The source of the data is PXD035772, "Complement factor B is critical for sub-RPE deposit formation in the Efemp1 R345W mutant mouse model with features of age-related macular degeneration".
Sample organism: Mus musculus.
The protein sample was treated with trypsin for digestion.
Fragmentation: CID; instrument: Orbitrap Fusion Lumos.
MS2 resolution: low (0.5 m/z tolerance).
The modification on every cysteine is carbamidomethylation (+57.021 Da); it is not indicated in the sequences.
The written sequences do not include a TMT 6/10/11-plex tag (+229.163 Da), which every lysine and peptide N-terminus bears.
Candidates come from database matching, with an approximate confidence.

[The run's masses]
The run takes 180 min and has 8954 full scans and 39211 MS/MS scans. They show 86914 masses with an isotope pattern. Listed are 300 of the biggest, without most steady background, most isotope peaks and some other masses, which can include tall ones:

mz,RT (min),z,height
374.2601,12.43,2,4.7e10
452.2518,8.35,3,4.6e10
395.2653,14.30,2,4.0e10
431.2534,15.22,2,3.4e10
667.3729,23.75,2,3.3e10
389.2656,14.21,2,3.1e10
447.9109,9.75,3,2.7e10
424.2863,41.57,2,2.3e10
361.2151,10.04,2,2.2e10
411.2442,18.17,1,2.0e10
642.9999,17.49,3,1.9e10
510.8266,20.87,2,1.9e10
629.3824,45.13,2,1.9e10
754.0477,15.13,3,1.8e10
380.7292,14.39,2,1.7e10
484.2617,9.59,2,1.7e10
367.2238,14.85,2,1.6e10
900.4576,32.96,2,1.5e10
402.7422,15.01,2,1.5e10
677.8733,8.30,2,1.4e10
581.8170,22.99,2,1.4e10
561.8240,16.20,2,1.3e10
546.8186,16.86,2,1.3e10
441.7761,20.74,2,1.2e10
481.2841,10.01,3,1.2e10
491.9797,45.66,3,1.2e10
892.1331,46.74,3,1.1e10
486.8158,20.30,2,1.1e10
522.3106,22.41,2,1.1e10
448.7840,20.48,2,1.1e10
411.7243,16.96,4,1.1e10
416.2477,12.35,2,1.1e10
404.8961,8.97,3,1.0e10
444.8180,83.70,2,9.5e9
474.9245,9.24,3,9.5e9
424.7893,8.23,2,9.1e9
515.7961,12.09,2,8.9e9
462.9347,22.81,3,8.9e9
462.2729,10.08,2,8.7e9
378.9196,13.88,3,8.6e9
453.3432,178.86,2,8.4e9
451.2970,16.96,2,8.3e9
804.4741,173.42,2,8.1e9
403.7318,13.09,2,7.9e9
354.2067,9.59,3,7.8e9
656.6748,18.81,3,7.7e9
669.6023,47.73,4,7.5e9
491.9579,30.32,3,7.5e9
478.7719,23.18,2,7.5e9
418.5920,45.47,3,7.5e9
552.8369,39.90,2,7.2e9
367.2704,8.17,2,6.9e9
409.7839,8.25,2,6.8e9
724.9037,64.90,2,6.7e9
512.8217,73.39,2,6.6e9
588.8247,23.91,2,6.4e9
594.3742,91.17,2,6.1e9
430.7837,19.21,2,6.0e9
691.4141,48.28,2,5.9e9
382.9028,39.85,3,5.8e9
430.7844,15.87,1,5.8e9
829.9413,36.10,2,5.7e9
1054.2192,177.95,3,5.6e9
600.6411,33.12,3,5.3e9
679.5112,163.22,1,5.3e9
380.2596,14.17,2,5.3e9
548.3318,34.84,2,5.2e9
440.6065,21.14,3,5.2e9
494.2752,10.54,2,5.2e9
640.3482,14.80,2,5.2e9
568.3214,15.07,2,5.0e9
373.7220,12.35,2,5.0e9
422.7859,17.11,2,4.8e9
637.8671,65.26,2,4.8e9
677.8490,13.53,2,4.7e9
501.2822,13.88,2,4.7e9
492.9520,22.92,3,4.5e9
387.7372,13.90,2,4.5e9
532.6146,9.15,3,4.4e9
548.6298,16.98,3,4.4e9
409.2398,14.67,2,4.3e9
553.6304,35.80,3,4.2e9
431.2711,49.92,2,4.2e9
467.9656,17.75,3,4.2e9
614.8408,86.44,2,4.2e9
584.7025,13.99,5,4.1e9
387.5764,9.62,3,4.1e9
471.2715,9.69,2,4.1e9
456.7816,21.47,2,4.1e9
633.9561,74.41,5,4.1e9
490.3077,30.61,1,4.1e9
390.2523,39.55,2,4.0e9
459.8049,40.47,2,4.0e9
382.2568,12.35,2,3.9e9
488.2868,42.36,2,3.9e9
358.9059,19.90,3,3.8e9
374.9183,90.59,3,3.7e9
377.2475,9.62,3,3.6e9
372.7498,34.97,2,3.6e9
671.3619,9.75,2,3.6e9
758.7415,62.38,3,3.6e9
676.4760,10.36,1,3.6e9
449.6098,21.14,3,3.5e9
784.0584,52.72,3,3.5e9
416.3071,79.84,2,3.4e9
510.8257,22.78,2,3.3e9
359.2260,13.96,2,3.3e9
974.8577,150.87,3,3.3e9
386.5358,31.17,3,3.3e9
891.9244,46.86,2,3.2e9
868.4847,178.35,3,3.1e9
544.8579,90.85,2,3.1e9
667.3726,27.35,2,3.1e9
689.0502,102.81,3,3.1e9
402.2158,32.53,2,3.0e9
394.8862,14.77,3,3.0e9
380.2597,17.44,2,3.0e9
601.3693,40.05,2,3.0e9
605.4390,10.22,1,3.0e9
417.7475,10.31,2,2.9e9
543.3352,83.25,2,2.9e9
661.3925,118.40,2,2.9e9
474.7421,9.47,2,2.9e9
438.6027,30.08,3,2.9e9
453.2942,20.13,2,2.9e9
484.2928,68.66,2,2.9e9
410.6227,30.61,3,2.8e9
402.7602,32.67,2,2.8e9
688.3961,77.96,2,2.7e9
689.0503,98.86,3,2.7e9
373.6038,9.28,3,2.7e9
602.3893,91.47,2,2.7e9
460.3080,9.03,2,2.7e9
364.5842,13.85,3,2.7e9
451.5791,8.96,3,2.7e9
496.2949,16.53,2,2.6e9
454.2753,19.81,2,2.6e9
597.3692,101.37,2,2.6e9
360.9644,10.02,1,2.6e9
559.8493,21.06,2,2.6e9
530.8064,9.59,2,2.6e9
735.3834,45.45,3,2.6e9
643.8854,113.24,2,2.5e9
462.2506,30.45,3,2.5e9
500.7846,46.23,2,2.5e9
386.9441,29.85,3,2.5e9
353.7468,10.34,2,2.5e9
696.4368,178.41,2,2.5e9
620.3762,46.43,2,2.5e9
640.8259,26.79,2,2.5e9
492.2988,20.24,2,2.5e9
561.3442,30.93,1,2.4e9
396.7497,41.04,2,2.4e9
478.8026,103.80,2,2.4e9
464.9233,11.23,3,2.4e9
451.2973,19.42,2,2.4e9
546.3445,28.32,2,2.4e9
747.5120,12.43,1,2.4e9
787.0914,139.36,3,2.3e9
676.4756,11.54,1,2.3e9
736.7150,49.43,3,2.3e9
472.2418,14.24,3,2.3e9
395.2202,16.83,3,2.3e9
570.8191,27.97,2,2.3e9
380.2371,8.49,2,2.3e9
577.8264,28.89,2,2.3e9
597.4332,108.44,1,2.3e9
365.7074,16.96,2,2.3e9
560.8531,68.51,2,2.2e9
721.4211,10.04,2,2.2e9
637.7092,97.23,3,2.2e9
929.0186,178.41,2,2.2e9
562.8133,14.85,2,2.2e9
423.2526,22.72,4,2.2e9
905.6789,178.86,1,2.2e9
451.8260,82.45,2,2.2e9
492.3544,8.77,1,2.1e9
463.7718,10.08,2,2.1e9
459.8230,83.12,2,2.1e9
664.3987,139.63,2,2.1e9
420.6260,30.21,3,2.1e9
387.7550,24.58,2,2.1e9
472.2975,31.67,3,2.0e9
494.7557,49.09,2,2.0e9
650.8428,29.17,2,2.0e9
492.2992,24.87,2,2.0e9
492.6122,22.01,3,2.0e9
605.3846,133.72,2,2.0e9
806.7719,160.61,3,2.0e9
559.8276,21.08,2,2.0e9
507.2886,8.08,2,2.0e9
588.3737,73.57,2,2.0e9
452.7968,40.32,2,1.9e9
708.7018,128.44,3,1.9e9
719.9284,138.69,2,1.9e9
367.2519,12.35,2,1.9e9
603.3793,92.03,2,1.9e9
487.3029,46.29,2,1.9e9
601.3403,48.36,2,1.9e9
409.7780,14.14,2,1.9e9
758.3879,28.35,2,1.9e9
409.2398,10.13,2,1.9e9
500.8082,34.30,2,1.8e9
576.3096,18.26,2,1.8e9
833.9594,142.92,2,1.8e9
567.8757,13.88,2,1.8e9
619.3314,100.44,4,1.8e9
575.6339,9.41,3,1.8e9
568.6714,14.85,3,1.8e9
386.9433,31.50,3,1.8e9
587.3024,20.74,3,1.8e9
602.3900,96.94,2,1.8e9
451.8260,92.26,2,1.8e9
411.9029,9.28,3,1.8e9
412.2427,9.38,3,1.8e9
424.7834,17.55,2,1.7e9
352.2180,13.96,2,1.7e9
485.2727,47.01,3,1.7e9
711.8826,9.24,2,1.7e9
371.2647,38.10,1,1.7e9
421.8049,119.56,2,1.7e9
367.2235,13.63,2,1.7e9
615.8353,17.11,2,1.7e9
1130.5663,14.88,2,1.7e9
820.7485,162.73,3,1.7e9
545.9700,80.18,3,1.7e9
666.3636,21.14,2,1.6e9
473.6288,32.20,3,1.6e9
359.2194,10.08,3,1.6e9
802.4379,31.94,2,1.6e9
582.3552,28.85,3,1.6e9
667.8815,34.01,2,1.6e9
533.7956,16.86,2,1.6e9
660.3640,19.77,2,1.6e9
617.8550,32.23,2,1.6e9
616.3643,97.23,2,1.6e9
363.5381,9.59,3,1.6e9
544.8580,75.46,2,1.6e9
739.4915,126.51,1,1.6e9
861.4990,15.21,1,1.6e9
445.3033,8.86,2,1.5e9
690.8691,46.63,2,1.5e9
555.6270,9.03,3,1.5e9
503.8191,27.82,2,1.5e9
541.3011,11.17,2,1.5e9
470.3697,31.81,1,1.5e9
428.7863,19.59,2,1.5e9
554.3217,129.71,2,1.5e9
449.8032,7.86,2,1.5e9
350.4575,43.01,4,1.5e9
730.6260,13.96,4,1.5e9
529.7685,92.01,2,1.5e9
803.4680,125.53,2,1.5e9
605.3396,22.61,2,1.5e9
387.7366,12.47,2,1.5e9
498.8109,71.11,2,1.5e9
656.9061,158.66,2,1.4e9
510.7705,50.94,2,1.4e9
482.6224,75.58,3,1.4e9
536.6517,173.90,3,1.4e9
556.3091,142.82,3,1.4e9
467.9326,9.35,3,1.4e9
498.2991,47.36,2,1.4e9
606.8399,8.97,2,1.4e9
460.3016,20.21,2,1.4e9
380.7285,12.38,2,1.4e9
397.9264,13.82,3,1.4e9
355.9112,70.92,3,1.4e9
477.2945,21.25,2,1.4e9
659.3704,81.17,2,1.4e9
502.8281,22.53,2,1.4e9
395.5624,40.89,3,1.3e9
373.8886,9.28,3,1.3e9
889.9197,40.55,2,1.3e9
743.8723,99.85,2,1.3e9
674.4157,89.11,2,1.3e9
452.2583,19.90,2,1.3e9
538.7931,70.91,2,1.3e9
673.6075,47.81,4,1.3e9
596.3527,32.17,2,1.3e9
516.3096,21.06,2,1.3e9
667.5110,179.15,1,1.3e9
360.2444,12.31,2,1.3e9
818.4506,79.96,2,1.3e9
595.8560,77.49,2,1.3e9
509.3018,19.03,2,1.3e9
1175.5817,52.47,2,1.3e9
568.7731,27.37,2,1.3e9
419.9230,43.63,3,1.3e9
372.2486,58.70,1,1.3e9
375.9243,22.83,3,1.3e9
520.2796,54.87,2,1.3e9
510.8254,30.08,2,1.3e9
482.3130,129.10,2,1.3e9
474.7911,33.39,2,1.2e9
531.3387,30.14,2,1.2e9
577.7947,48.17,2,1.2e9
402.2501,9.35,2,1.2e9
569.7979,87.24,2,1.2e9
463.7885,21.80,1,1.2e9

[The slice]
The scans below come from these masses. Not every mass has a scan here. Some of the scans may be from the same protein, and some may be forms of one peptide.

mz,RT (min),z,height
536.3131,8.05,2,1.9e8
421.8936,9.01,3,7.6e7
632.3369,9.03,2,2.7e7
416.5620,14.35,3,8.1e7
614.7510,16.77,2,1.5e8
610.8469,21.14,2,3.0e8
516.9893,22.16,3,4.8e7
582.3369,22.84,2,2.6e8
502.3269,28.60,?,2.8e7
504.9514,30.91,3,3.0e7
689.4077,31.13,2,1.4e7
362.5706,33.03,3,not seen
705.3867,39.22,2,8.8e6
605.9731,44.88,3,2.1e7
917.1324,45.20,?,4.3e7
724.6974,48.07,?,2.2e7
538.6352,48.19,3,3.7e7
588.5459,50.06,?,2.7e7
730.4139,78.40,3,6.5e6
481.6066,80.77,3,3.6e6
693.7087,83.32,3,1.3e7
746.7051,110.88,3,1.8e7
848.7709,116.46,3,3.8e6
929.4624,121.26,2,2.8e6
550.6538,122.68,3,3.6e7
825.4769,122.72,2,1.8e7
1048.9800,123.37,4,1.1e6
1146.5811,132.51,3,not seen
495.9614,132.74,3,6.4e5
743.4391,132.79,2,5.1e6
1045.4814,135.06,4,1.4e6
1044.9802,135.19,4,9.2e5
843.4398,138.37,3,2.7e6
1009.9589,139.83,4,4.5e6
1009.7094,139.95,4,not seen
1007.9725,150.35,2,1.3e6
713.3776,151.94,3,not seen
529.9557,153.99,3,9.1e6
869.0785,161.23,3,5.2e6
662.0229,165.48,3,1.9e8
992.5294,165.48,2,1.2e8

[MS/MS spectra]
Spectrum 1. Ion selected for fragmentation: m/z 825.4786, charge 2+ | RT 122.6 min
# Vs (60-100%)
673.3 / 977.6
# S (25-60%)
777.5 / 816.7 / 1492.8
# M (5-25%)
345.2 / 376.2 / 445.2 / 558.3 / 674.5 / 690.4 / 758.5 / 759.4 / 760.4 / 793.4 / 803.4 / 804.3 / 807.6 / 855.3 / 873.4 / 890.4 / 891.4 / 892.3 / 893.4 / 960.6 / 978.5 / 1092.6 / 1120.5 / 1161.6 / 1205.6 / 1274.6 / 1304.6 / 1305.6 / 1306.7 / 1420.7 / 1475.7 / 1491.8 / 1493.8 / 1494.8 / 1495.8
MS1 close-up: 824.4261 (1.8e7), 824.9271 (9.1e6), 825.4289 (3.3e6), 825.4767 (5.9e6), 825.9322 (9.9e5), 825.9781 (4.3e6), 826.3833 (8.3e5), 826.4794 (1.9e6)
Ranking:
* NTLDSISSNIK	confident
Protein: Prominin-1 (Prom1, O54990)
Identified fragments: 376.2 (y1) | 445.2 (b2) | 558.3 (b3) | 673.3 (b4) | 674.5 (b4+i) | 690.4 (y4) | 759.4 (y5-H2O) | 760.4 (b5) | 777.5 (y5) | 816.7 (precursor-H2O²⁺) | 873.4 (b6) | 890.4 (y6) | 960.6 (b7 or y7-NH3) | 977.6 (y7) | 978.5 (y7+i) | 1092.6 (y8) | 1161.6 (b9) | 1205.6 (y9) | 1274.6 (b10) | 1306.7 (y10)

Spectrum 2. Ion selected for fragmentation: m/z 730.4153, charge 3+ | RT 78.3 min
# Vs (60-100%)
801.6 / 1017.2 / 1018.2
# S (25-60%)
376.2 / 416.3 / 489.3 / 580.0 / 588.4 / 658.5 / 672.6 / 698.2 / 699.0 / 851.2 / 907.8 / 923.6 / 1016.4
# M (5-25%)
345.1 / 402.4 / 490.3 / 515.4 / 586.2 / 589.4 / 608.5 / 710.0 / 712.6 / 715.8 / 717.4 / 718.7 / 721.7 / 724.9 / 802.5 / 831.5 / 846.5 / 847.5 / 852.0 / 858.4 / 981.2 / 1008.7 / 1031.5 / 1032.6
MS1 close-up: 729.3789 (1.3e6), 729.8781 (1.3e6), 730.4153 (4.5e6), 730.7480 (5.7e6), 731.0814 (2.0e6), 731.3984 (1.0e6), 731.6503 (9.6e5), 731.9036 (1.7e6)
Ranking:
* DKEPTEGQEEVLK	confident
Protein: SWI/SNF complex subunit SMARCC2 (Smarcc2, Q6PDG5)
Identified fragments: 345.1 (b1) | 376.2 (y1) | 416.3 (b3²⁺) | 489.3 (y2) | 490.3 (y2+i) | 515.4 (b5²⁺) | 580.0 (b6²⁺) | 588.4 (y3) | 589.4 (y3+i) | 608.5 (b7²⁺) | 672.6 (b8²⁺) | 717.4 (y4) | 801.6 (b10²⁺) | 831.5 (b3) | 846.5 (y5) | 851.2 (b11²⁺) | 907.8 (b12²⁺) | 1031.5 (y7)

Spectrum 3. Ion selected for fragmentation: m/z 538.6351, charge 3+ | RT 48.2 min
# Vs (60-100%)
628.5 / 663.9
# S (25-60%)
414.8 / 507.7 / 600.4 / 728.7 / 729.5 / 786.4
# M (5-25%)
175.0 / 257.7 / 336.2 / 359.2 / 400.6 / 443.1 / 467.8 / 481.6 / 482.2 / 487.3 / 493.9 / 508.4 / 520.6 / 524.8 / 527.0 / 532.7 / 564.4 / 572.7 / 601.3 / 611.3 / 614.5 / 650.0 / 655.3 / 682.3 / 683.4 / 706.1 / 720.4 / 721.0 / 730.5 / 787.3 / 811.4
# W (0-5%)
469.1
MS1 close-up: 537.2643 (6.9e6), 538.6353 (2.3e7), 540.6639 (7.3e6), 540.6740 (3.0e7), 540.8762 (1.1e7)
Ranking:
* QRGGAEGELQALR	confident
Protein: Plectin (Plec, Q9QXS1)
Identified fragments: 175.0 (y1) | 257.7 (b2²⁺) | 359.2 (y3) | 414.8 (b6²⁺) | 443.1 (b7²⁺) | 487.3 (y4) | 493.9 (y9²⁺) | 507.7 (b8²⁺) | 532.7 (precursor-H2O³⁺) | 564.4 (b9²⁺) | 600.4 (y5) | 601.3 (y5+i) | 611.3 (b4-NH3) | 628.5 (b10²⁺) | 655.3 (b11-NH3²⁺ or b11-H2O²⁺) | 663.9 (b11²⁺) | 682.3 (b5-NH3) | 683.4 (b5-NH3+i) | 720.4 (b12²⁺) | 786.4 (y7) | 787.3 (y7+i) | 811.4 (b6-NH3)

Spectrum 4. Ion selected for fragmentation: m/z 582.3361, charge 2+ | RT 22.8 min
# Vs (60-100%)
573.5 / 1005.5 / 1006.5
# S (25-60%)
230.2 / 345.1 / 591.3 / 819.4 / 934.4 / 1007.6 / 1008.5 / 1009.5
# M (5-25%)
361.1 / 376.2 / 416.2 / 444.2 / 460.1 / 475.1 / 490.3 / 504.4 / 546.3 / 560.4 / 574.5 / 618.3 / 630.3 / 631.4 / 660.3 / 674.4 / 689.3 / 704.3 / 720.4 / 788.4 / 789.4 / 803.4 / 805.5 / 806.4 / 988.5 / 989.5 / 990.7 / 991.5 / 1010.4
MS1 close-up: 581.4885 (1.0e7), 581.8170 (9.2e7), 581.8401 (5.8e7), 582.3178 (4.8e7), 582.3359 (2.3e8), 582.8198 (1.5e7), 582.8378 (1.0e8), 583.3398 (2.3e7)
Ranking:
* DVEGSAK	likely
Protein: Dynein axonemal heavy chain 11 (Dnah11, E9Q7N9), if the peptide is right
Identified fragments: 345.1 (b1) | 361.1 (y5²⁺) | 376.2 (y1) | 416.2 (a2) | 444.2 (b2) | 573.5 (precursor-H2O²⁺) | 591.3 (y4) | 630.3 (b4) | 689.3 (a5) | 720.4 (y5) | 788.4 (b6) | 789.4 (b6+i) | 819.4 (y6)

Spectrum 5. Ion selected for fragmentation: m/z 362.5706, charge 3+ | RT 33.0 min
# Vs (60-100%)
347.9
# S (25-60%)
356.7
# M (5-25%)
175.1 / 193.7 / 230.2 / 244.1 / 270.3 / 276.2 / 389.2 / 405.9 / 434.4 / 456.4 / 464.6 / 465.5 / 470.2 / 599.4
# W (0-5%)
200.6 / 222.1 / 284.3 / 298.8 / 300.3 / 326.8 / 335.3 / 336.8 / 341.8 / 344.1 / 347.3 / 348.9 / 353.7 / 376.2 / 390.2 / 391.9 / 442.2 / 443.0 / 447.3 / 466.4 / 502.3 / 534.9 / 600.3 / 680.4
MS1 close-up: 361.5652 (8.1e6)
Ranking:
* RTPLLTR	confident
Protein: E3 ubiquitin-protein ligase HUWE1 (Huwe1, Q7TMY8)
Identified fragments: 175.1 (y1) | 276.2 (y2) | 300.3 (y5²⁺) | 356.7 (precursor-H2O³⁺) | 389.2 (y3) | 390.2 (y3+i) | 405.9 (b5²⁺) | 456.4 (b6²⁺) | 470.2 (b2-NH3) | 502.3 (y4) | 599.4 (y5) | 600.3 (y5+i)

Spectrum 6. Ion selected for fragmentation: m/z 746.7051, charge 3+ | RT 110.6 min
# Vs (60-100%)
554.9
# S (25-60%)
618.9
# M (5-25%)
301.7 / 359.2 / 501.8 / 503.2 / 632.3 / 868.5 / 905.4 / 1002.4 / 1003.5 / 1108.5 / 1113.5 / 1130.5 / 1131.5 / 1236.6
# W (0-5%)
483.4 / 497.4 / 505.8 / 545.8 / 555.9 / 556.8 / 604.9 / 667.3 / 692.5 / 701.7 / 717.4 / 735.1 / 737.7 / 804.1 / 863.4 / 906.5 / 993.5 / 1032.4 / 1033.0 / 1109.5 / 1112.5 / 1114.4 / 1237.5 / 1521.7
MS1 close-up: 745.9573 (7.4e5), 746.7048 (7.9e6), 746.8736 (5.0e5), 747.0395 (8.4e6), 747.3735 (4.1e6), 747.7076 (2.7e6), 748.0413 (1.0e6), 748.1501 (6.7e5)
Ranking:
* RTDDYLDQPCLETINR	confident
Protein: Rab GDP dissociation inhibitor alpha (Gdi1, P50396)
Identified fragments: 301.7 (b3²⁺) | 359.2 (b4²⁺) | 497.4 (b6²⁺) | 501.8 (y8²⁺) | 503.2 (y4) | 554.9 (b7²⁺) | 618.9 (b8²⁺) | 632.3 (y5) | 667.3 (b9²⁺) | 717.4 (b4) | 804.1 (b11²⁺) | 863.4 (b5-NH3) | 868.5 (b12²⁺) | 905.4 (y7) | 906.5 (y7+i) | 993.5 (b6) | 1002.4 (y8) | 1003.5 (y8+i) | 1032.4 (b15²⁺) | 1108.5 (b7) | 1109.5 (b7+i) | 1112.5 (y9-H2O) | 1113.5 (y9-NH3) | 1114.4 (y9-NH3+i) | 1130.5 (y9) | 1131.5 (y9+i) | 1236.6 (b8) | 1237.5 (b8+i) | 1521.7 (y12)

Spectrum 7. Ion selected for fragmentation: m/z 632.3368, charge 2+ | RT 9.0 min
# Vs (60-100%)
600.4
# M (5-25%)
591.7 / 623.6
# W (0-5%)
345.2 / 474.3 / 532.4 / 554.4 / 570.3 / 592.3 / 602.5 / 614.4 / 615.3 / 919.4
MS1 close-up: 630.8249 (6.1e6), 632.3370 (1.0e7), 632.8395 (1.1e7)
Ranking:
* RM[Oxidation]QEEVAR	probable
Protein: Plectin (Plec, Q9QXS1)
Identified fragments: 345.2 (y3) | 919.4 (b5)

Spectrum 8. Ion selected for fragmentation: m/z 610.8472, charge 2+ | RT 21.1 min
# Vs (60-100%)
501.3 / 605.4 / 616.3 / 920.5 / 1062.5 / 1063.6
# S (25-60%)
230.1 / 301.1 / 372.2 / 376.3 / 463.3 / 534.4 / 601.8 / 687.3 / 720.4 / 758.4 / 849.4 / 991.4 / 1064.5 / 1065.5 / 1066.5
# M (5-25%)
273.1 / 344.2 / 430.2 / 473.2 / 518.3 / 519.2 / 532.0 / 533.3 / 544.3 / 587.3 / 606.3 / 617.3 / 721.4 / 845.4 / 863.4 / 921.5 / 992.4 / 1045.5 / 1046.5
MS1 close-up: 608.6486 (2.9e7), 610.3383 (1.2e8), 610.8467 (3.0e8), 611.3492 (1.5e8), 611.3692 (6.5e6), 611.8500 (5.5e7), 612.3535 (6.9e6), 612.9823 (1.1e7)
Ranking:
* AAEDAASK	confident
Protein: Laminin subunit alpha-3 (Lama3, Q61789)
Identified fragments: 273.1 (a1) | 301.1 (b1) | 344.2 (a2) | 372.2 (b2) | 376.3 (y1) | 463.3 (y2) | 473.2 (a3) | 501.3 (b3) | 534.4 (y3) | 587.3 (y4-H2O) | 601.8 (precursor-H2O²⁺) | 605.4 (y4) | 606.3 (y4+i) | 616.3 (b4) | 617.3 (b4+i) | 687.3 (b5) | 720.4 (y5) | 721.4 (y5+i) | 758.4 (b6) | 845.4 (b7) | 849.4 (y6) | 920.5 (y7) | 921.5 (y7+i)

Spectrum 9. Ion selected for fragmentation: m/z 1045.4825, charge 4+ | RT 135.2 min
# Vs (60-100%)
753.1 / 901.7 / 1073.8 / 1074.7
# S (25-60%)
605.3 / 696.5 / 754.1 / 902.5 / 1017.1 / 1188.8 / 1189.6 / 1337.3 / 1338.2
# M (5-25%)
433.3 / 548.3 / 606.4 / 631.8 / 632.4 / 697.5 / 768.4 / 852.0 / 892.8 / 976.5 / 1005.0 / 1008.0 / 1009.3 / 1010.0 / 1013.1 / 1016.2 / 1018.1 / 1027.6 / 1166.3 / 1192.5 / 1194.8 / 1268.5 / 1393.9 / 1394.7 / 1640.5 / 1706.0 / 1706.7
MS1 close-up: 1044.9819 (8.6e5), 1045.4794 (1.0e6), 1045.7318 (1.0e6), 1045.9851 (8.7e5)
Ranking:
* RCSETGGSVVELPTVSQEPSGPSDSETDCMYGN[Deamidated]GK selected as M+2	likely
Protein: Plasminogen (Plg, P20918), if the peptide is right
Identified fragments: 433.3 (y2) | 548.3 (y3) | 605.3 (y4) | 631.8 (b10²⁺) | 696.5 (b11²⁺) | 753.1 (b12²⁺) | 768.4 (y5) | 852.0 (b14²⁺) | 901.7 (b15²⁺) | 1009.3 (b17²⁺) | 1016.2 (y17²⁺) | 1073.8 (b18²⁺) | 1188.8 (y20²⁺) | 1337.3 (y23²⁺) | 1393.9 (y24²⁺)

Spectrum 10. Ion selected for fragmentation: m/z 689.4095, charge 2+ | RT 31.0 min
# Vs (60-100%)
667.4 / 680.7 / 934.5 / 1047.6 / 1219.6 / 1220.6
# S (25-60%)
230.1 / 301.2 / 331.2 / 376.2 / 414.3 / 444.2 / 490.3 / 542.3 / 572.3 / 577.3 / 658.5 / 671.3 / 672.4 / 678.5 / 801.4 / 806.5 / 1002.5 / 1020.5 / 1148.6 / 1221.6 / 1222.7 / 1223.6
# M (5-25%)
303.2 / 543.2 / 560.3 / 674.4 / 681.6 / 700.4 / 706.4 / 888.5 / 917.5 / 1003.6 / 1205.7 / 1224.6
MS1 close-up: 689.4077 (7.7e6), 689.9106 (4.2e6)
Ranking:
* TLQQTSNK	confident
Protein: Prominin-1 (Prom1, O54990)
Identified fragments: 303.2 (a1) | 331.2 (b1) | 376.2 (y1) | 444.2 (b2) | 490.3 (y2) | 560.3 (y3-NH3) | 572.3 (b3) | 577.3 (y3) | 678.5 (y4) | 680.7 (precursor-H2O²⁺) | 700.4 (b4) | 801.4 (b5) | 806.5 (y5) | 888.5 (b6) | 917.5 (y6-NH3) | 934.5 (y6) | 1002.5 (b7) | 1003.6 (b7+i) | 1047.6 (y7)

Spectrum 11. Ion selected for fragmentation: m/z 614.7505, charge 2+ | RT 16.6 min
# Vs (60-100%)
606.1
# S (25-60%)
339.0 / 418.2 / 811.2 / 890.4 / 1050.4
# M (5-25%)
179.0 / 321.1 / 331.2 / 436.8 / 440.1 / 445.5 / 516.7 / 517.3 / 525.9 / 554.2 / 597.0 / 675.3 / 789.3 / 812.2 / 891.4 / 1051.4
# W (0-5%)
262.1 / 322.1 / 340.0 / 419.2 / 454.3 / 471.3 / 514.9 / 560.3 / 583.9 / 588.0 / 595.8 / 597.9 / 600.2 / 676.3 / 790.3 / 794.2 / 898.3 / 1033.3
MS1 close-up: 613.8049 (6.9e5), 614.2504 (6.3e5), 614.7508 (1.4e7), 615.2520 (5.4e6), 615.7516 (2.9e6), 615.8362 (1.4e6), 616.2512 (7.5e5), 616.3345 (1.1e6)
Ranking:
* TSPCNTCC	confident
Protein: Keratin associated protein 2-20 (Krtap2-20, A0PK51) (or a close relative)
Identified fragments: 179.0 (y1) | 321.1 (y2-H2O) | 331.2 (b1) | 339.0 (y2) | 418.2 (b2) | 419.2 (b2+i) | 440.1 (y3) | 554.2 (y4) | 606.1 (precursor-H2O²⁺) | 675.3 (b4) | 676.3 (b4+i) | 789.3 (b5) | 790.3 (b5+i) | 794.2 (y6-NH3) | 811.2 (y6) | 812.2 (y6+i) | 890.4 (b6) | 891.4 (b6+i) | 898.3 (y7) | 1033.3 (b7-NH3) | 1050.4 (b7) | 1051.4 (b7+i)

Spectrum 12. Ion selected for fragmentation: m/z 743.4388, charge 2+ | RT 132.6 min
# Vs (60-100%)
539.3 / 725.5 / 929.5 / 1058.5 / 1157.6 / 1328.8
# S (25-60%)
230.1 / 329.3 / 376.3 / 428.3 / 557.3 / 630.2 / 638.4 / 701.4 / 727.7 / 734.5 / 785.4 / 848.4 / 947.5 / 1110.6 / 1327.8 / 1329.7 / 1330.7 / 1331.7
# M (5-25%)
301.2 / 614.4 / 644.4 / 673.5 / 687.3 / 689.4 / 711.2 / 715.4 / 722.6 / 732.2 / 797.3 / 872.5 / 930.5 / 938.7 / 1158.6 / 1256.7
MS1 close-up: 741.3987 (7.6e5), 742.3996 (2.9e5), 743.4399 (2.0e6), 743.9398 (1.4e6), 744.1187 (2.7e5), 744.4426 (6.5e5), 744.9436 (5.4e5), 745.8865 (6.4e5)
Ranking:
* VVEGSFVYK	confident
Protein: Rab GDP dissociation inhibitor alpha (Gdi1, P50396)
Identified fragments: 301.2 (a1) | 329.3 (b1) | 376.3 (y1) | 428.3 (b2) | 539.3 (y2) | 557.3 (b3) | 614.4 (b4) | 638.4 (y3) | 701.4 (b5) | 734.5 (precursor-H2O²⁺) | 785.4 (y4) | 848.4 (b6) | 872.5 (y5) | 929.5 (y6) | 930.5 (y6+i) | 947.5 (b7) | 1058.5 (y7) | 1110.6 (b8) | 1157.6 (y8) | 1158.6 (y8+i)

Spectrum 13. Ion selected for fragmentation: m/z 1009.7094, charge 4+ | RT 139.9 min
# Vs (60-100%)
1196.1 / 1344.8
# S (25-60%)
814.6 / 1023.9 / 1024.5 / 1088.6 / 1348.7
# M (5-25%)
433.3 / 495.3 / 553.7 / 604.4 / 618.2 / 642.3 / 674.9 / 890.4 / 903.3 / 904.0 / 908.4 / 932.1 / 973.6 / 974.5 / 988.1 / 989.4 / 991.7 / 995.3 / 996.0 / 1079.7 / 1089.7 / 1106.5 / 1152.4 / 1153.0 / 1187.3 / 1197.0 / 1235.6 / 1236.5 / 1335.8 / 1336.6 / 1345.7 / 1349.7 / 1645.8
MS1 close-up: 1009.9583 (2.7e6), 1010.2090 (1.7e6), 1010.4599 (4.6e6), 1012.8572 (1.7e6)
Ranking:
* CSETGGSVVELPTVSQEPSGPSDSETDCM[Oxidation]YGNGK	probable
Protein: Plasminogen (Plg, P20918)
Identified fragments: 433.3 (y2) | 604.4 (y4) | 674.9 (b11²⁺) | 890.4 (b7-H2O) | 903.3 (y14²⁺) | 908.4 (b7) | 932.1 (y15²⁺) | 989.4 (b8-H2O) | 995.3 (b17²⁺) | 1023.9 (y17²⁺) | 1079.7 (y18-H2O²⁺) | 1088.6 (y18²⁺) | 1106.5 (b9) | 1152.4 (y19²⁺) | 1196.1 (y20²⁺) | 1235.6 (b10) | 1335.8 (y23-H2O²⁺) | 1344.8 (y23²⁺) | 1348.7 (b11) | 1349.7 (b11+i) | 1645.8 (b14)

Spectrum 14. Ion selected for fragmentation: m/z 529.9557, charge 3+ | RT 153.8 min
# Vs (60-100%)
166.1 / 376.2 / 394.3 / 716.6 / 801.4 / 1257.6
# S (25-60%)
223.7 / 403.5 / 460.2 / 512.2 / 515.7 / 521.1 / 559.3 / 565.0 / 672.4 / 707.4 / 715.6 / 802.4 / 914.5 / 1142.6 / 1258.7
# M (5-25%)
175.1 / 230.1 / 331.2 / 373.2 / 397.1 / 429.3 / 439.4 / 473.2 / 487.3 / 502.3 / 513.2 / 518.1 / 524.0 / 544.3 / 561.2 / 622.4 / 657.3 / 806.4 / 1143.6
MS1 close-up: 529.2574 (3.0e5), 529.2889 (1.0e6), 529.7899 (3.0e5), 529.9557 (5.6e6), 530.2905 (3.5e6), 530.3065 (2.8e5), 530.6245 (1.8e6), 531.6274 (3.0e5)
Ranking:
* DDVLEILDDRR	confident
Protein: Epidermal growth factor receptor kinase substrate 8 (Eps8, Q08509)
Identified fragments: 166.1 (y2²⁺) | 175.1 (y1) | 223.7 (y3²⁺) | 331.2 (y2) | 394.3 (y6²⁺) | 429.3 (y3-NH3) | 460.2 (b2) | 515.7 (y8²⁺) | 524.0 (precursor-H2O³⁺) | 544.3 (y4-NH3) | 559.3 (b3) | 561.2 (y4) | 565.0 (y9²⁺) | 622.4 (y10²⁺) | 657.3 (y5-NH3) | 672.4 (b4) | 707.4 (b10²⁺) | 801.4 (b5) | 802.4 (b5+i) | 914.5 (b6) | 1142.6 (b8) | 1143.6 (b8+i) | 1257.6 (b9) | 1258.7 (b9+i)

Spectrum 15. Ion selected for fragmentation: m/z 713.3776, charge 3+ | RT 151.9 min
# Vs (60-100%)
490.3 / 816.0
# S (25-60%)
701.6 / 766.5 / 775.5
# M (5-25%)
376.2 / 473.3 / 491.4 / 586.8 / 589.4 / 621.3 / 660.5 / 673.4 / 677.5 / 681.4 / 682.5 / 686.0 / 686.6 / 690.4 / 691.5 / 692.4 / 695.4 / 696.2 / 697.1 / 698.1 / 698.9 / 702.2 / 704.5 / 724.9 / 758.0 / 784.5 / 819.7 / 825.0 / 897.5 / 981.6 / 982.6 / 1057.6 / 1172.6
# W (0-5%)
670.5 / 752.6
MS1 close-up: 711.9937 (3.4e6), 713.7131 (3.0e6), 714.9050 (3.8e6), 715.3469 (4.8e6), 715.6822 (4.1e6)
Ranking:
* ILVDNLCDM[Oxidation]ETVNK	confident
Protein: Protein phosphatase 1 regulatory subunit 12A (Ppp1r12a, Q9DBR7)
Identified fragments: 376.2 (y1) | 473.3 (y2-NH3) | 490.3 (y2) | 491.4 (y2+i) | 586.8 (b8²⁺) | 589.4 (y3) | 621.3 (y8²⁺) | 660.5 (b9²⁺) | 670.5 (b4) | 673.4 (y4-NH3) | 690.4 (y4) | 724.9 (b10²⁺) | 766.5 (b11-H2O²⁺ or b5-H2O) | 775.5 (b11²⁺) | 784.5 (b5) | 816.0 (b12-H2O²⁺) | 825.0 (b12²⁺) | 897.5 (b6) | 1057.6 (b7) | 1172.6 (b8)

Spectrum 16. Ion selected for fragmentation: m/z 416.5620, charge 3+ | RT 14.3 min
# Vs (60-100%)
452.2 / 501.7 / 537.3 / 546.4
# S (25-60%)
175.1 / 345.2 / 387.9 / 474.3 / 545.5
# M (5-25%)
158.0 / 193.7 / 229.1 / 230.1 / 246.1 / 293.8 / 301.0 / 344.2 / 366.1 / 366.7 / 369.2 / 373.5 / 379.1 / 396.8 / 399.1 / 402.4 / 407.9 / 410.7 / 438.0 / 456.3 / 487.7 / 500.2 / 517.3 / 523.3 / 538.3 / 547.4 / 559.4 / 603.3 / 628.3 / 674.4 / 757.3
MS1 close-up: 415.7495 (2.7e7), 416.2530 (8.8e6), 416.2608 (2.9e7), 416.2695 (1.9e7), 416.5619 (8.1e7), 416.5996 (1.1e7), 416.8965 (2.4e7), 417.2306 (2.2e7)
Ranking:
* RMQEEVAR	confident
Protein: Plectin (Plec, Q9QXS1)
Identified fragments: 158.0 (y1-NH3) | 175.1 (y1) | 193.7 (b1²⁺) | 246.1 (y2) | 345.2 (y3) | 366.1 (y6²⁺) | 387.9 (b4²⁺) | 410.7 (precursor-H2O³⁺) | 452.2 (b5²⁺) | 456.3 (y4-H2O) | 474.3 (y4) | 500.2 (b2-NH3) | 501.7 (b6²⁺) | 517.3 (b2) | 537.3 (b7²⁺) | 603.3 (y5) | 628.3 (b3-NH3)

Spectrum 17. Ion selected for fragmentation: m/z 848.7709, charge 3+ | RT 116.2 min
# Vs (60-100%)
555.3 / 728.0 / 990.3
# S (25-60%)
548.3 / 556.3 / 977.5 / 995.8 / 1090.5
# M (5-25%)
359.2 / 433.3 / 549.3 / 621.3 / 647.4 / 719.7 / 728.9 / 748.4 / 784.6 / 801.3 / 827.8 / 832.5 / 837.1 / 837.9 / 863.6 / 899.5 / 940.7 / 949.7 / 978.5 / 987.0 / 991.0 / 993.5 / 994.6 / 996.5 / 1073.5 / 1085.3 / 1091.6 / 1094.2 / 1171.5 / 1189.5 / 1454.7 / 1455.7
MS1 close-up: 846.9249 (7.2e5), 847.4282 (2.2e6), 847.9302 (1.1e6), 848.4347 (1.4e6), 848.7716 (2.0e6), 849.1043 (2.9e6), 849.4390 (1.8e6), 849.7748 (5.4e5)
Ranking:
* EPVPM[Oxidation]QDQGQVLNDTVDGK	confident
Protein: Ras GTPase-activating protein 1 (Rasa1, E9PYG6)
Identified fragments: 359.2 (b1) | 433.3 (y2) | 548.3 (y3) | 549.3 (y3+i) | 555.3 (b3) | 556.3 (b3+i) | 647.4 (y4) | 728.0 (b11²⁺) | 748.4 (y5) | 784.6 (b12²⁺) | 832.5 (b13-H2O²⁺) | 863.6 (y6) | 940.7 (b15-H2O²⁺) | 949.7 (b15²⁺) | 977.5 (y7) | 978.5 (y7+i) | 990.3 (b16-H2O²⁺) | 995.8 (y16²⁺) | 1073.5 (y8-NH3) | 1085.3 (b18²⁺ or y18-NH3²⁺) | 1090.5 (y8) | 1091.6 (y8+i) | 1171.5 (y9-H2O) | 1189.5 (y9) | 1454.7 (b11)

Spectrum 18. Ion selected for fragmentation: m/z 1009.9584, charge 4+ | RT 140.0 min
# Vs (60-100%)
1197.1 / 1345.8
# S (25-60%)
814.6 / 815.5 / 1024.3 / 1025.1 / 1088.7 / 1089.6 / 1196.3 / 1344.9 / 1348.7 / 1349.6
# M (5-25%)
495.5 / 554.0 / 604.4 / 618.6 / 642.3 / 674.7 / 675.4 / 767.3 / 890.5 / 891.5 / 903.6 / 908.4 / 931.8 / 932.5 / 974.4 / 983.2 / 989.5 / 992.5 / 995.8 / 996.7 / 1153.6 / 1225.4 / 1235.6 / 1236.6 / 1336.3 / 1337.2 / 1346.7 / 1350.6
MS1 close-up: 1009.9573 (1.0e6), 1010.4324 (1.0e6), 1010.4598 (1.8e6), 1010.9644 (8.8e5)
Ranking:
* CSETGGSVVELPTVSQEPSGPSDSETDCM[Oxidation]YGNGK selected as M+1	likely
* CSETGGSVVELPTVSQEPSGP[Oxidation]SDSETDCMYGNGK selected as M+1	unlikely
The site of the modification is ambiguous.
Protein: Plasminogen (Plg, P20918)
Identified fragments (first sequence): 554.0 (b9²⁺) | 604.4 (y4) | 767.3 (y5) | 903.6 (y14²⁺) | 908.4 (b7) | 989.5 (b8-H2O) | 995.8 (b17²⁺) | 1024.3 (y17²⁺) | 1088.7 (y18²⁺) | 1196.3 (y20²⁺) | 1235.6 (b10) | 1236.6 (y21-H2O²⁺) | 1344.9 (y23²⁺) | 1348.7 (b11)

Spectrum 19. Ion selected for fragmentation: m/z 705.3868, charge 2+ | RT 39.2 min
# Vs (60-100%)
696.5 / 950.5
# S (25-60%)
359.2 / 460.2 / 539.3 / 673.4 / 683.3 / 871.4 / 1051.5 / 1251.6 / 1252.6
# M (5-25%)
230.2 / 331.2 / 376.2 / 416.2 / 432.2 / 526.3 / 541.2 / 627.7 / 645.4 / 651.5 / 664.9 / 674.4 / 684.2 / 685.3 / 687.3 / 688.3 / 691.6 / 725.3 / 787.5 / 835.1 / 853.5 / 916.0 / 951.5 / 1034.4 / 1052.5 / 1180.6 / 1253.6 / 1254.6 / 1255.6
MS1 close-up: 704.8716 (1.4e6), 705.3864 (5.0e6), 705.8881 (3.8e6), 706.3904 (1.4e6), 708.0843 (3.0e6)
Ranking:
* ETPQGEYK	confident
Protein: Methyl-CpG-binding domain protein 1 (Mbd1, Q9Z2E2)
Identified fragments: 331.2 (a1) | 359.2 (b1) | 376.2 (y1) | 432.2 (a2) | 460.2 (b2) | 526.3 (y7²⁺) | 539.3 (y2) | 685.3 (b4) | 696.5 (precursor-H2O²⁺) | 725.3 (y4) | 853.5 (y5) | 871.4 (b6) | 950.5 (y6) | 951.5 (y6+i) | 1034.4 (b7) | 1051.5 (y7) | 1052.5 (y7+i)

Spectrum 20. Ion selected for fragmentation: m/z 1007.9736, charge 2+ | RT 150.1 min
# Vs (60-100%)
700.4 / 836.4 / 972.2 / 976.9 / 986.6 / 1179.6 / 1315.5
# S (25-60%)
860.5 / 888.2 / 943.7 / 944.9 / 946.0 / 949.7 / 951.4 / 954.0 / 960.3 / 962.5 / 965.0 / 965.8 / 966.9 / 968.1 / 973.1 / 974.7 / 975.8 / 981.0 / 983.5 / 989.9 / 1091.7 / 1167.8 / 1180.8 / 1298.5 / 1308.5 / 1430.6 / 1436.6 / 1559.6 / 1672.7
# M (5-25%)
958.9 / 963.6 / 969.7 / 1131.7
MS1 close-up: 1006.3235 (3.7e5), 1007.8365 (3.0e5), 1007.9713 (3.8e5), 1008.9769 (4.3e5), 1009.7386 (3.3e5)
Ranking:
* ILEDCGFDEQQEFR	confident
Protein: TBC1 domain family member 4 (Tbc1d4, Q8BYJ6)
Identified fragments: 700.4 (b4) | 836.4 (y6) | 860.5 (b5) | 951.4 (y7) | 1179.6 (b8) | 1298.5 (y10-NH3) | 1308.5 (b9) | 1315.5 (y10) | 1430.6 (y11) | 1436.6 (b10) | 1559.6 (y12) | 1672.7 (y13)

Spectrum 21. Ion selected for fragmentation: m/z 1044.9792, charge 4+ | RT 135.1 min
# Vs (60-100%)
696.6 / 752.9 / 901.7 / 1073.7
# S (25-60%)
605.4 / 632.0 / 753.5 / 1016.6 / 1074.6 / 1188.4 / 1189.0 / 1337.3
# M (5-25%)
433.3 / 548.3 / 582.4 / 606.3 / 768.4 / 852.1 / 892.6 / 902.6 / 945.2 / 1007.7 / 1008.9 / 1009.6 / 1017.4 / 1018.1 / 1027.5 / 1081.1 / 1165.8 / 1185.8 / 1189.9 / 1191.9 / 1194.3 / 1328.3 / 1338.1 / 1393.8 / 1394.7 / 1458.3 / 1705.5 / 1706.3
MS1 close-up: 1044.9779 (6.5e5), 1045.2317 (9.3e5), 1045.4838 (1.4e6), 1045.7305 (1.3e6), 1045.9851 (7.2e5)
Ranking:
* RCSETGGSVVELPTVSQEPSGPSDSETDCMYGN[Deamidated]GK	probable
Protein: Plasminogen (Plg, P20918)
Identified fragments: 433.3 (y2) | 548.3 (y3) | 582.4 (b9²⁺) | 605.4 (y4) | 606.3 (y4+i) | 632.0 (b10²⁺) | 696.6 (b11²⁺) | 752.9 (b12²⁺) | 768.4 (y5) | 852.1 (b14²⁺) | 901.7 (b15²⁺) | 945.2 (b16²⁺) | 1007.7 (y17-H2O²⁺) | 1008.9 (b17²⁺) | 1016.6 (y17²⁺) | 1073.7 (b18²⁺) | 1081.1 (y18²⁺) | 1165.8 (b20²⁺) | 1188.4 (y20²⁺) | 1194.3 (b21²⁺) | 1328.3 (y23-H2O²⁺) | 1337.3 (y23²⁺) | 1393.8 (y24²⁺) | 1458.3 (y25²⁺) | 1705.5 (b30²⁺)

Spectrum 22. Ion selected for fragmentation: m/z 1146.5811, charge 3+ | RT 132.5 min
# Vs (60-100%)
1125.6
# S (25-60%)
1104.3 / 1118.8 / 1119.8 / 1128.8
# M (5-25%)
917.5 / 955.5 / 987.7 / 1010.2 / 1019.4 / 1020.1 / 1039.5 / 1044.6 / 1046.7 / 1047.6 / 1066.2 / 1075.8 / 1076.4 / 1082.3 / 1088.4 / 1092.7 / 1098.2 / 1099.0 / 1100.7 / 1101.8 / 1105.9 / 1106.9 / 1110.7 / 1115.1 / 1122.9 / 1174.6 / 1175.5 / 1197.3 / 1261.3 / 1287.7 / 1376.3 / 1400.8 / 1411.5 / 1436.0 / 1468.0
Ranking:
* RM[Oxidation]EEEEM[Oxidation]QTVQQEQILQETQALQK	probable
Protein: a variant or close relative of Plectin (Plec, Q9QXS1)
Identified fragments: 917.5 (y6) | 955.5 (b13²⁺) | 1019.4 (b14²⁺) | 1046.7 (y7) | 1047.6 (y7+i) | 1174.6 (y8) | 1175.5 (y8+i) | 1261.3 (b18²⁺) | 1287.7 (y9) | 1400.8 (y10) | 1411.5 (b21²⁺) | 1468.0 (b22²⁺)

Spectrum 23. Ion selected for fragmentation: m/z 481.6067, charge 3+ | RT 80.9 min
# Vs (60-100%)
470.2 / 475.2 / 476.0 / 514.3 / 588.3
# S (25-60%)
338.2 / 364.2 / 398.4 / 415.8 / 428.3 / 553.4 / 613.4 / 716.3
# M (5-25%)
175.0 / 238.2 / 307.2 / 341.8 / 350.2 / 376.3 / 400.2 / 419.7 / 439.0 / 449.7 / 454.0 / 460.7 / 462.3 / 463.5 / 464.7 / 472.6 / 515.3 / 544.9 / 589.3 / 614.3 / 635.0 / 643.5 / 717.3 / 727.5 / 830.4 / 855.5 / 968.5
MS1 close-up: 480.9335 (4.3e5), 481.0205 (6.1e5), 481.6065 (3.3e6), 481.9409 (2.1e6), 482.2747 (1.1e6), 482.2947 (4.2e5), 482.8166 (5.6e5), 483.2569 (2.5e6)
Ranking:
* GINVNQLHYR	confident
Protein: Inositol polyphosphate 5-phosphatase OCRL (Ocrl, Q6NVF0)
Identified fragments: 175.0 (y1) | 238.2 (y3²⁺) | 307.2 (b4²⁺) | 338.2 (y2) | 364.2 (b5²⁺) | 400.2 (b2) | 415.8 (y6²⁺) | 428.3 (b6²⁺) | 475.2 (y3) | 514.3 (b3) | 515.3 (b3+i) | 553.4 (b8²⁺) | 588.3 (y4) | 589.3 (y4+i) | 613.4 (b4) | 614.3 (b4+i) | 635.0 (b9²⁺) | 716.3 (y5) | 717.3 (y5+i) | 727.5 (b5) | 830.4 (y6) | 855.5 (b6) | 968.5 (b7)

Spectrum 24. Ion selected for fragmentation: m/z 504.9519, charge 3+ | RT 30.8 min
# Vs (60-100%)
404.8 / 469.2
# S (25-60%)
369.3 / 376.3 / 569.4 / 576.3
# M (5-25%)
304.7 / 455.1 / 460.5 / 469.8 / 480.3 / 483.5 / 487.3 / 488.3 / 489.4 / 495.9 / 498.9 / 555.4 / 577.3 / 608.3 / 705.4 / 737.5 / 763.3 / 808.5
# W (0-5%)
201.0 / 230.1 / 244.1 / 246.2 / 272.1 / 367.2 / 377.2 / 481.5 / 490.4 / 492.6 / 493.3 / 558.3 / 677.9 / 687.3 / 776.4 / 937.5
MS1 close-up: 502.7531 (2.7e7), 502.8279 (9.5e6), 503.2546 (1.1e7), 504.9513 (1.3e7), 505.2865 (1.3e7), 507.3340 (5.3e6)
Ranking:
* HLQEAEAEK	confident
Protein: Laminin subunit alpha-3 (Lama3, Q61789)
Identified fragments: 304.7 (b3²⁺) | 367.2 (b1) | 369.3 (b4²⁺) | 376.3 (y1) | 377.2 (y1+i) | 404.8 (b5²⁺) | 469.2 (b6²⁺) | 480.3 (b2) | 487.3 (y2-H2O) | 488.3 (y2-H2O+i) | 495.9 (b7-H2O²⁺) | 558.3 (y3-H2O) | 569.4 (b8²⁺) | 576.3 (y3) | 577.3 (y3+i) | 608.3 (b3) | 687.3 (y4-H2O) | 705.4 (y4) | 737.5 (b4) | 776.4 (y5) | 808.5 (b5) | 937.5 (b6)

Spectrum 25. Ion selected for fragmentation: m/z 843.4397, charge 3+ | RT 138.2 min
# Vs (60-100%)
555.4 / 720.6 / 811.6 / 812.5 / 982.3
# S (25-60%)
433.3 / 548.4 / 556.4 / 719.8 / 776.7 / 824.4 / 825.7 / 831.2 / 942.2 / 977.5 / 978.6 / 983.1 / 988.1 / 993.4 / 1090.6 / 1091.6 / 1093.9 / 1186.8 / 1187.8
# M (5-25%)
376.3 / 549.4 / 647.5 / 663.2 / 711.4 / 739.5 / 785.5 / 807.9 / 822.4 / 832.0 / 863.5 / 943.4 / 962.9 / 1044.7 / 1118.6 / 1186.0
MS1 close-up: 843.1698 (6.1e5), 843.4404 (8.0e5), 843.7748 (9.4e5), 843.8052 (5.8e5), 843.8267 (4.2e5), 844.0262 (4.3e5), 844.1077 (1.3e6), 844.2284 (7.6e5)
Relative to scan 17, this peptide measures about 15.99 Da lighter. The peaks in common include scan 17's b3, y2, y3, y4, y6, y7 and y8. Shifted by that mass, divided by the ion's charge: that scan's b11²⁺ to 719.8, b12²⁺ to 776.7.
Ranking:
* EPVPMQDQGQVLNDTVDGK	probable
Protein: Ras GTPase-activating protein 1 (Rasa1, E9PYG6)
Identified fragments: 376.3 (y1) | 433.3 (y2) | 548.4 (y3) | 549.4 (y3+i) | 555.4 (b3) | 556.4 (b3+i) | 647.5 (y4) | 719.8 (b11²⁺) | 776.7 (b12²⁺) | 824.4 (b13-H2O²⁺) | 863.5 (y6) | 977.5 (y7) | 978.6 (y7+i) | 982.3 (b16-H2O²⁺) | 1090.6 (y8)

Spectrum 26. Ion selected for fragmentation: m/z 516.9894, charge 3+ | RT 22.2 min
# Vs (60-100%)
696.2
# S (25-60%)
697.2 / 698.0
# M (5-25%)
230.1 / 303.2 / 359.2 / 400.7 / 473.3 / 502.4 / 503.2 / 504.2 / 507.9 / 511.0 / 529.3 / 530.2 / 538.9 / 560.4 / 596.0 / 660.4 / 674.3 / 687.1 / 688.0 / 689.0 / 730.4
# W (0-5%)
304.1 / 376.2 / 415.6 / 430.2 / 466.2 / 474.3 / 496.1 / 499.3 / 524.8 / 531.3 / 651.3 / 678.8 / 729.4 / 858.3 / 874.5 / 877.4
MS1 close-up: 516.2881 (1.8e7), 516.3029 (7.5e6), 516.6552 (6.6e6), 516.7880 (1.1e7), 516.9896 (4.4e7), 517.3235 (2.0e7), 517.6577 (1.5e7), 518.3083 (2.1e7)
Ranking:
* EATSTKPK	confident
Protein: Laminin subunit alpha-3 (Lama3, Q61789)
Identified fragments: 376.2 (y1) | 430.2 (b2) | 473.3 (y2) | 474.3 (y2+i) | 511.0 (precursor-H2O³⁺) | 538.9 (b6²⁺) | 560.4 (y6²⁺) | 596.0 (y7²⁺)

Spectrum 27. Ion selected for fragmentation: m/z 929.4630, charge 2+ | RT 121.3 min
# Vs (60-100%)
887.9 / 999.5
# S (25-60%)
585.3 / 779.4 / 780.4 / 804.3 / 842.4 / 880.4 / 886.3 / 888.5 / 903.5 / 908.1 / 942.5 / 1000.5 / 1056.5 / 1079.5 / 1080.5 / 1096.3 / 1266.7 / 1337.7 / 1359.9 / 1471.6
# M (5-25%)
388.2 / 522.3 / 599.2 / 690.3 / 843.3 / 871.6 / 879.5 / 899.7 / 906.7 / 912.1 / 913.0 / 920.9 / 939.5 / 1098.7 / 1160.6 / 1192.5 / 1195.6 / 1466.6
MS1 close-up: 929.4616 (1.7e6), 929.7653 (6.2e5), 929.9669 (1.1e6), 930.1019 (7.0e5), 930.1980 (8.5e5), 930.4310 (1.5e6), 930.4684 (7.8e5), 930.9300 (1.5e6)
Ranking:
* YEAADTVTQFDNVR	likely
Protein: SWI/SNF complex subunit SMARCC2 (Smarcc2, Q6PDG5), if the peptide is right
Identified fragments: 388.2 (y3) | 522.3 (b2) | 779.4 (b5) | 780.4 (b5+i) | 879.5 (y7) | 880.4 (b6) | 1079.5 (y9) | 1080.5 (b8) | 1337.7 (b10-H2O)

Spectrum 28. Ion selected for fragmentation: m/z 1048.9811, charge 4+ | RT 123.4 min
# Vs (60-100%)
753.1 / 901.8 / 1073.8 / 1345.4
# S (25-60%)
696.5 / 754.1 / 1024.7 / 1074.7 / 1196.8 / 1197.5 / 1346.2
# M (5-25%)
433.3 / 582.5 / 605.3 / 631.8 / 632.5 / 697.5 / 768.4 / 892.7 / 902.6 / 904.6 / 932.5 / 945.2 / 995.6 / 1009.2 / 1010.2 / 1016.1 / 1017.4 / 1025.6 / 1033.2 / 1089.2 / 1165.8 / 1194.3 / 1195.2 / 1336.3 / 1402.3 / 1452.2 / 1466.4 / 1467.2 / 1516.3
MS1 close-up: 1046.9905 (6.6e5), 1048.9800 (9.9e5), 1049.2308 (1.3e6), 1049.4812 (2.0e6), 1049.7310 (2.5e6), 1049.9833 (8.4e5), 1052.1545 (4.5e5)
Relative to scan 21, the neutral mass is about 16.01 Da heavier. Shared peaks include scan 21's b16²⁺, b17²⁺, b18²⁺, b20²⁺, b21²⁺, y2, y4 and y5. Shifted by that mass, divided by the ion's charge: that scan's y17²⁺ to 1024.7, y18²⁺ to 1089.2, y20²⁺ to 1196.8, y23²⁺ to 1345.4, y25²⁺ to 1466.4.
Ranking:
* RCSETGGSVVELPTVSQEPSGPSDSETDCM[Oxidation]YGN[Deamidated]GK	likely
* RCSETGGSVVELPTVSQEPSGP[Oxidation]SDSETDCMYGN[Deamidated]GK	unlikely
The site of the modification is ambiguous.
Protein: Plasminogen (Plg, P20918), if the peptide is right
Identified fragments (first sequence): 433.3 (y2) | 582.5 (b9²⁺) | 605.3 (y4) | 631.8 (b10²⁺) | 696.5 (b11²⁺) | 753.1 (b12²⁺) | 768.4 (y5) | 901.8 (b15²⁺) | 932.5 (y15²⁺) | 945.2 (b16²⁺) | 1009.2 (b17²⁺) | 1024.7 (y17²⁺) | 1073.8 (b18²⁺) | 1089.2 (y18²⁺) | 1165.8 (b20²⁺) | 1194.3 (b21²⁺) | 1196.8 (y20²⁺) | 1336.3 (y23-H2O²⁺) | 1345.4 (y23²⁺) | 1452.2 (b26²⁺) | 1466.4 (y25²⁺)

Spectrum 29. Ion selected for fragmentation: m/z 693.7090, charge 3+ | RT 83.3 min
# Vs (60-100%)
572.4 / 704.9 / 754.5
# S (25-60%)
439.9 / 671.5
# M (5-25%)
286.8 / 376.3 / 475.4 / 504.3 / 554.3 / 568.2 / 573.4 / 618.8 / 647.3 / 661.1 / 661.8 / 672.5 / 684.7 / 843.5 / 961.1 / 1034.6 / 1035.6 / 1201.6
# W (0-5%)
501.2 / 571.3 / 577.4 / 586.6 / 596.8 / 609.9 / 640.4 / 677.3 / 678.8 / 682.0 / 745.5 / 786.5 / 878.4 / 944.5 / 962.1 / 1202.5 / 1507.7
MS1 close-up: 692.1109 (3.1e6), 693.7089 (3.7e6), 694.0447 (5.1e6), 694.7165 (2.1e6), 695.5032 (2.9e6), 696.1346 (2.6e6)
Ranking:
* RDYVDEQTGDVPVK	confident
Protein: Syndetin (Vps50, Q8CI71)
Identified fragments: 286.8 (y3²⁺) | 376.3 (y1) | 439.9 (b5²⁺) | 475.4 (y2) | 501.2 (b2) | 504.3 (b6²⁺) | 554.3 (y3-H2O) | 568.2 (b7²⁺) | 572.4 (y3) | 573.4 (y3+i) | 609.9 (b8-H2O²⁺) | 618.8 (b8²⁺) | 671.5 (y4) | 672.5 (y4+i) | 704.9 (b10²⁺) | 754.5 (b11²⁺) | 786.5 (y5) | 843.5 (y6) | 878.4 (b5) | 944.5 (y7) | 1201.6 (y9) | 1202.5 (y9+i) | 1507.7 (b11)

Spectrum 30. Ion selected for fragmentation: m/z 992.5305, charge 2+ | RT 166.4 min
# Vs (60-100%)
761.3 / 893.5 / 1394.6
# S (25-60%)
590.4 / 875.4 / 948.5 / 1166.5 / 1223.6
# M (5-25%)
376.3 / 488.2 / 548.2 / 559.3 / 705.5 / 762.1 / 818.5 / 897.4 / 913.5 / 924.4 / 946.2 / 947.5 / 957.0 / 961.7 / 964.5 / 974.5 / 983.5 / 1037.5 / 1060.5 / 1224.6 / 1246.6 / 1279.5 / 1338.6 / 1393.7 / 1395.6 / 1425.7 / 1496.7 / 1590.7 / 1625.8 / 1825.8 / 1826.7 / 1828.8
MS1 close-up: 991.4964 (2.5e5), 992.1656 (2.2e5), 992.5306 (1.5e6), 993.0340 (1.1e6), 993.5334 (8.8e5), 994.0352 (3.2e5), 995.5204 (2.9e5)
Ranking:
* EEASDYLELDTIK	confident
Protein: Endoplasmin (Hsp90b1, P08113)
Identified fragments: 376.3 (y1) | 488.2 (b2) | 559.3 (b3) | 590.4 (y3) | 705.5 (y4) | 761.3 (b5) | 762.1 (b5+i) | 818.5 (y5) | 924.4 (b6) | 947.5 (y6) | 983.5 (precursor-H2O²⁺) | 1037.5 (b7) | 1060.5 (y7) | 1166.5 (b8) | 1223.6 (y8) | 1224.6 (y8+i) | 1279.5 (b9) | 1338.6 (y9) | 1394.6 (b10) | 1395.6 (b10+i) | 1425.7 (y10) | 1496.7 (y11) | 1590.7 (b12-H2O) | 1625.8 (y12)

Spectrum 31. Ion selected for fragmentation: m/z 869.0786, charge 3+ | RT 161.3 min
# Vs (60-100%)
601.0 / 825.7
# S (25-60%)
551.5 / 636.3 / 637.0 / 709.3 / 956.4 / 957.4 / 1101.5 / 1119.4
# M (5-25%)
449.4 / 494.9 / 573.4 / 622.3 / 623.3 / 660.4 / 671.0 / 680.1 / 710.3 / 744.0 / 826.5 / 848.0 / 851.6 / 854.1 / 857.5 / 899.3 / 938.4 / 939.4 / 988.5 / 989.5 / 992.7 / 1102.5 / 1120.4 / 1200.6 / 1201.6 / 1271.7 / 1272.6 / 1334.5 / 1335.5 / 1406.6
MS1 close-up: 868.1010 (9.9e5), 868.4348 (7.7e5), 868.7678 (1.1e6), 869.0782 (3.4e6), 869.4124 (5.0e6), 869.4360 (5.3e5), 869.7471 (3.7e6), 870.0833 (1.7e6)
Ranking:
* LTESPCALVASQYGW[Trp->Kynurenin]SGNM[Oxidation]ER	probable
Protein: Endoplasmin (Hsp90b1, P08113)
Identified fragments: 494.9 (b7²⁺) | 551.5 (b8²⁺) | 573.4 (b3) | 601.0 (b9²⁺) | 622.3 (y5) | 623.3 (y5+i) | 636.3 (b10²⁺) | 660.4 (b4) | 671.0 (b11-H2O²⁺) | 680.1 (b11²⁺) | 709.3 (y6) | 710.3 (y6+i) | 744.0 (b12²⁺ or y13-H2O²⁺) | 825.7 (b13²⁺) | 854.1 (b14²⁺) | 899.3 (y7) | 938.4 (y8-H2O) | 939.4 (y8-H2O+i) | 956.4 (y8) | 957.4 (y8+i) | 988.5 (b7) | 989.5 (b7+i) | 992.7 (b16²⁺) | 1101.5 (b8) | 1102.5 (b8+i) | 1119.4 (y9) | 1120.4 (y9+i) | 1200.6 (b9) | 1201.6 (b9+i) | 1271.7 (b10) | 1272.6 (b10+i) | 1334.5 (y11) | 1335.5 (y11+i)

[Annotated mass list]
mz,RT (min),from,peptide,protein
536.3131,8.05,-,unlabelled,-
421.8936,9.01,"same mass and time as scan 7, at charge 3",RM[Oxidation]QEEVAR,Plec
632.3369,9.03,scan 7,RM[Oxidation]QEEVAR,Plec
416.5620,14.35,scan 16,RMQEEVAR,Plec
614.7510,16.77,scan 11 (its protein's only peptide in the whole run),TSPCNTCC,Krtap2-20 (or a close relative) (rests on one peptide)
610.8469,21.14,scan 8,AAEDAASK,Lama3
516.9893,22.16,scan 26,EATSTKPK,Lama3
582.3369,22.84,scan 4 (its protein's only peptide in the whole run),DVEGSAK (uncertain),"Dnah11, if the peptide is right (rests on one peptide)"
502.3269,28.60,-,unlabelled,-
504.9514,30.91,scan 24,HLQEAEAEK,Lama3
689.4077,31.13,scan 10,TLQQTSNK,Prom1
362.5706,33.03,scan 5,RTPLLTR,Huwe1
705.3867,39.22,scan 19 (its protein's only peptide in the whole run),ETPQGEYK,Mbd1 (rests on one peptide)
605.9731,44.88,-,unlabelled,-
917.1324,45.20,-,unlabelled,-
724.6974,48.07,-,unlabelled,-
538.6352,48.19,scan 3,QRGGAEGELQALR,Plec
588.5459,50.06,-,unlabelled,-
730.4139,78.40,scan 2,DKEPTEGQEEVLK,Smarcc2
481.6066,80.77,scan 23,GINVNQLHYR,Ocrl
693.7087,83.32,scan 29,RDYVDEQTGDVPVK,Vps50
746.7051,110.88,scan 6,RTDDYLDQPCLETINR,Gdi1
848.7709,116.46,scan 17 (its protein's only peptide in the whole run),EPVPM[Oxidation]QDQGQVLNDTVDGK,Rasa1 (rests on one peptide)
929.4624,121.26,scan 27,YEAADTVTQFDNVR (uncertain),"Smarcc2, if the peptide is right"
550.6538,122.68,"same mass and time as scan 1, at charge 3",NTLDSISSNIK,Prom1
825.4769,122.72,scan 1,NTLDSISSNIK,Prom1
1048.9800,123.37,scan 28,RCSETGGSVVELPTVSQEPSGPSDSETDCM[Oxidation]YGN[Deamidated]GK (uncertain),"Plg, if the peptide is right"
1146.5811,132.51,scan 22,RM[Oxidation]EEEEM[Oxidation]QTVQQEQILQETQALQK,a variant or close relative of Plec
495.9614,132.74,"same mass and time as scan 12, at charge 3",VVEGSFVYK,Gdi1
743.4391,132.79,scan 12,VVEGSFVYK,Gdi1
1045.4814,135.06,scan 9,RCSETGGSVVELPTVSQEPSGPSDSETDCMYGN[Deamidated]GK selected as M+2 (uncertain),"Plg, if the peptide is right"
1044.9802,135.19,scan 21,RCSETGGSVVELPTVSQEPSGPSDSETDCMYGN[Deamidated]GK,Plg
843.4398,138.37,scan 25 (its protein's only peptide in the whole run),EPVPMQDQGQVLNDTVDGK,Rasa1 (rests on one peptide)
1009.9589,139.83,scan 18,CSETGGSVVELPTVSQEPSGPSDSETDCM[Oxidation]YGNGK selected as M+1 (site uncertain),Plg
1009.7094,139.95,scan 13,CSETGGSVVELPTVSQEPSGPSDSETDCM[Oxidation]YGNGK,Plg
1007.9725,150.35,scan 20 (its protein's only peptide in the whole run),ILEDCGFDEQQEFR,Tbc1d4 (rests on one peptide)
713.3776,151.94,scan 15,ILVDNLCDM[Oxidation]ETVNK,Ppp1r12a
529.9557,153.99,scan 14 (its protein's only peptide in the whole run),DDVLEILDDRR,Eps8 (rests on one peptide)
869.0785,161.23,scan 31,LTESPCALVASQYGW[Trp->Kynurenin]SGNM[Oxidation]ER,Hsp90b1
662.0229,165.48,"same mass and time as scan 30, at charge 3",EEASDYLELDTIK,Hsp90b1
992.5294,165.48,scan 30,EEASDYLELDTIK,Hsp90b1

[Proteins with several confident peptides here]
- Scans 1 and 10: 2 peptides of Prominin-1 (Prom1, O54990). These scans cover residues 385-395 and 703-710 of its 867 residues.
- Scans 3, 7, 16 and 22: 3 peptides of Plectin (Plec, Q9QXS1) or of its close relatives.
- Scans 6 and 12: 2 peptides of Rab GDP dissociation inhibitor alpha (Gdi1, P50396). These scans cover residues 104-112 and 193-208 of its 447 residues.
- Scans 8, 24 and 26: 3 peptides of Laminin subunit alpha-3 (Lama3, Q61789). These scans cover residues 1985-1993, 2185-2192 and 2502-2509 of its 3330 residues.
- Scans 13, 18 and 21: 2 peptides of Plasminogen (Plg, P20918). These scans cover residues 453-487 of its 812 residues. Scans 9 and 28 may belong here too.
- Scans 30 and 31: 2 peptides of Endoplasmin (Hsp90b1, P08113). These scans cover residues 253-265 and 640-660 of its 802 residues.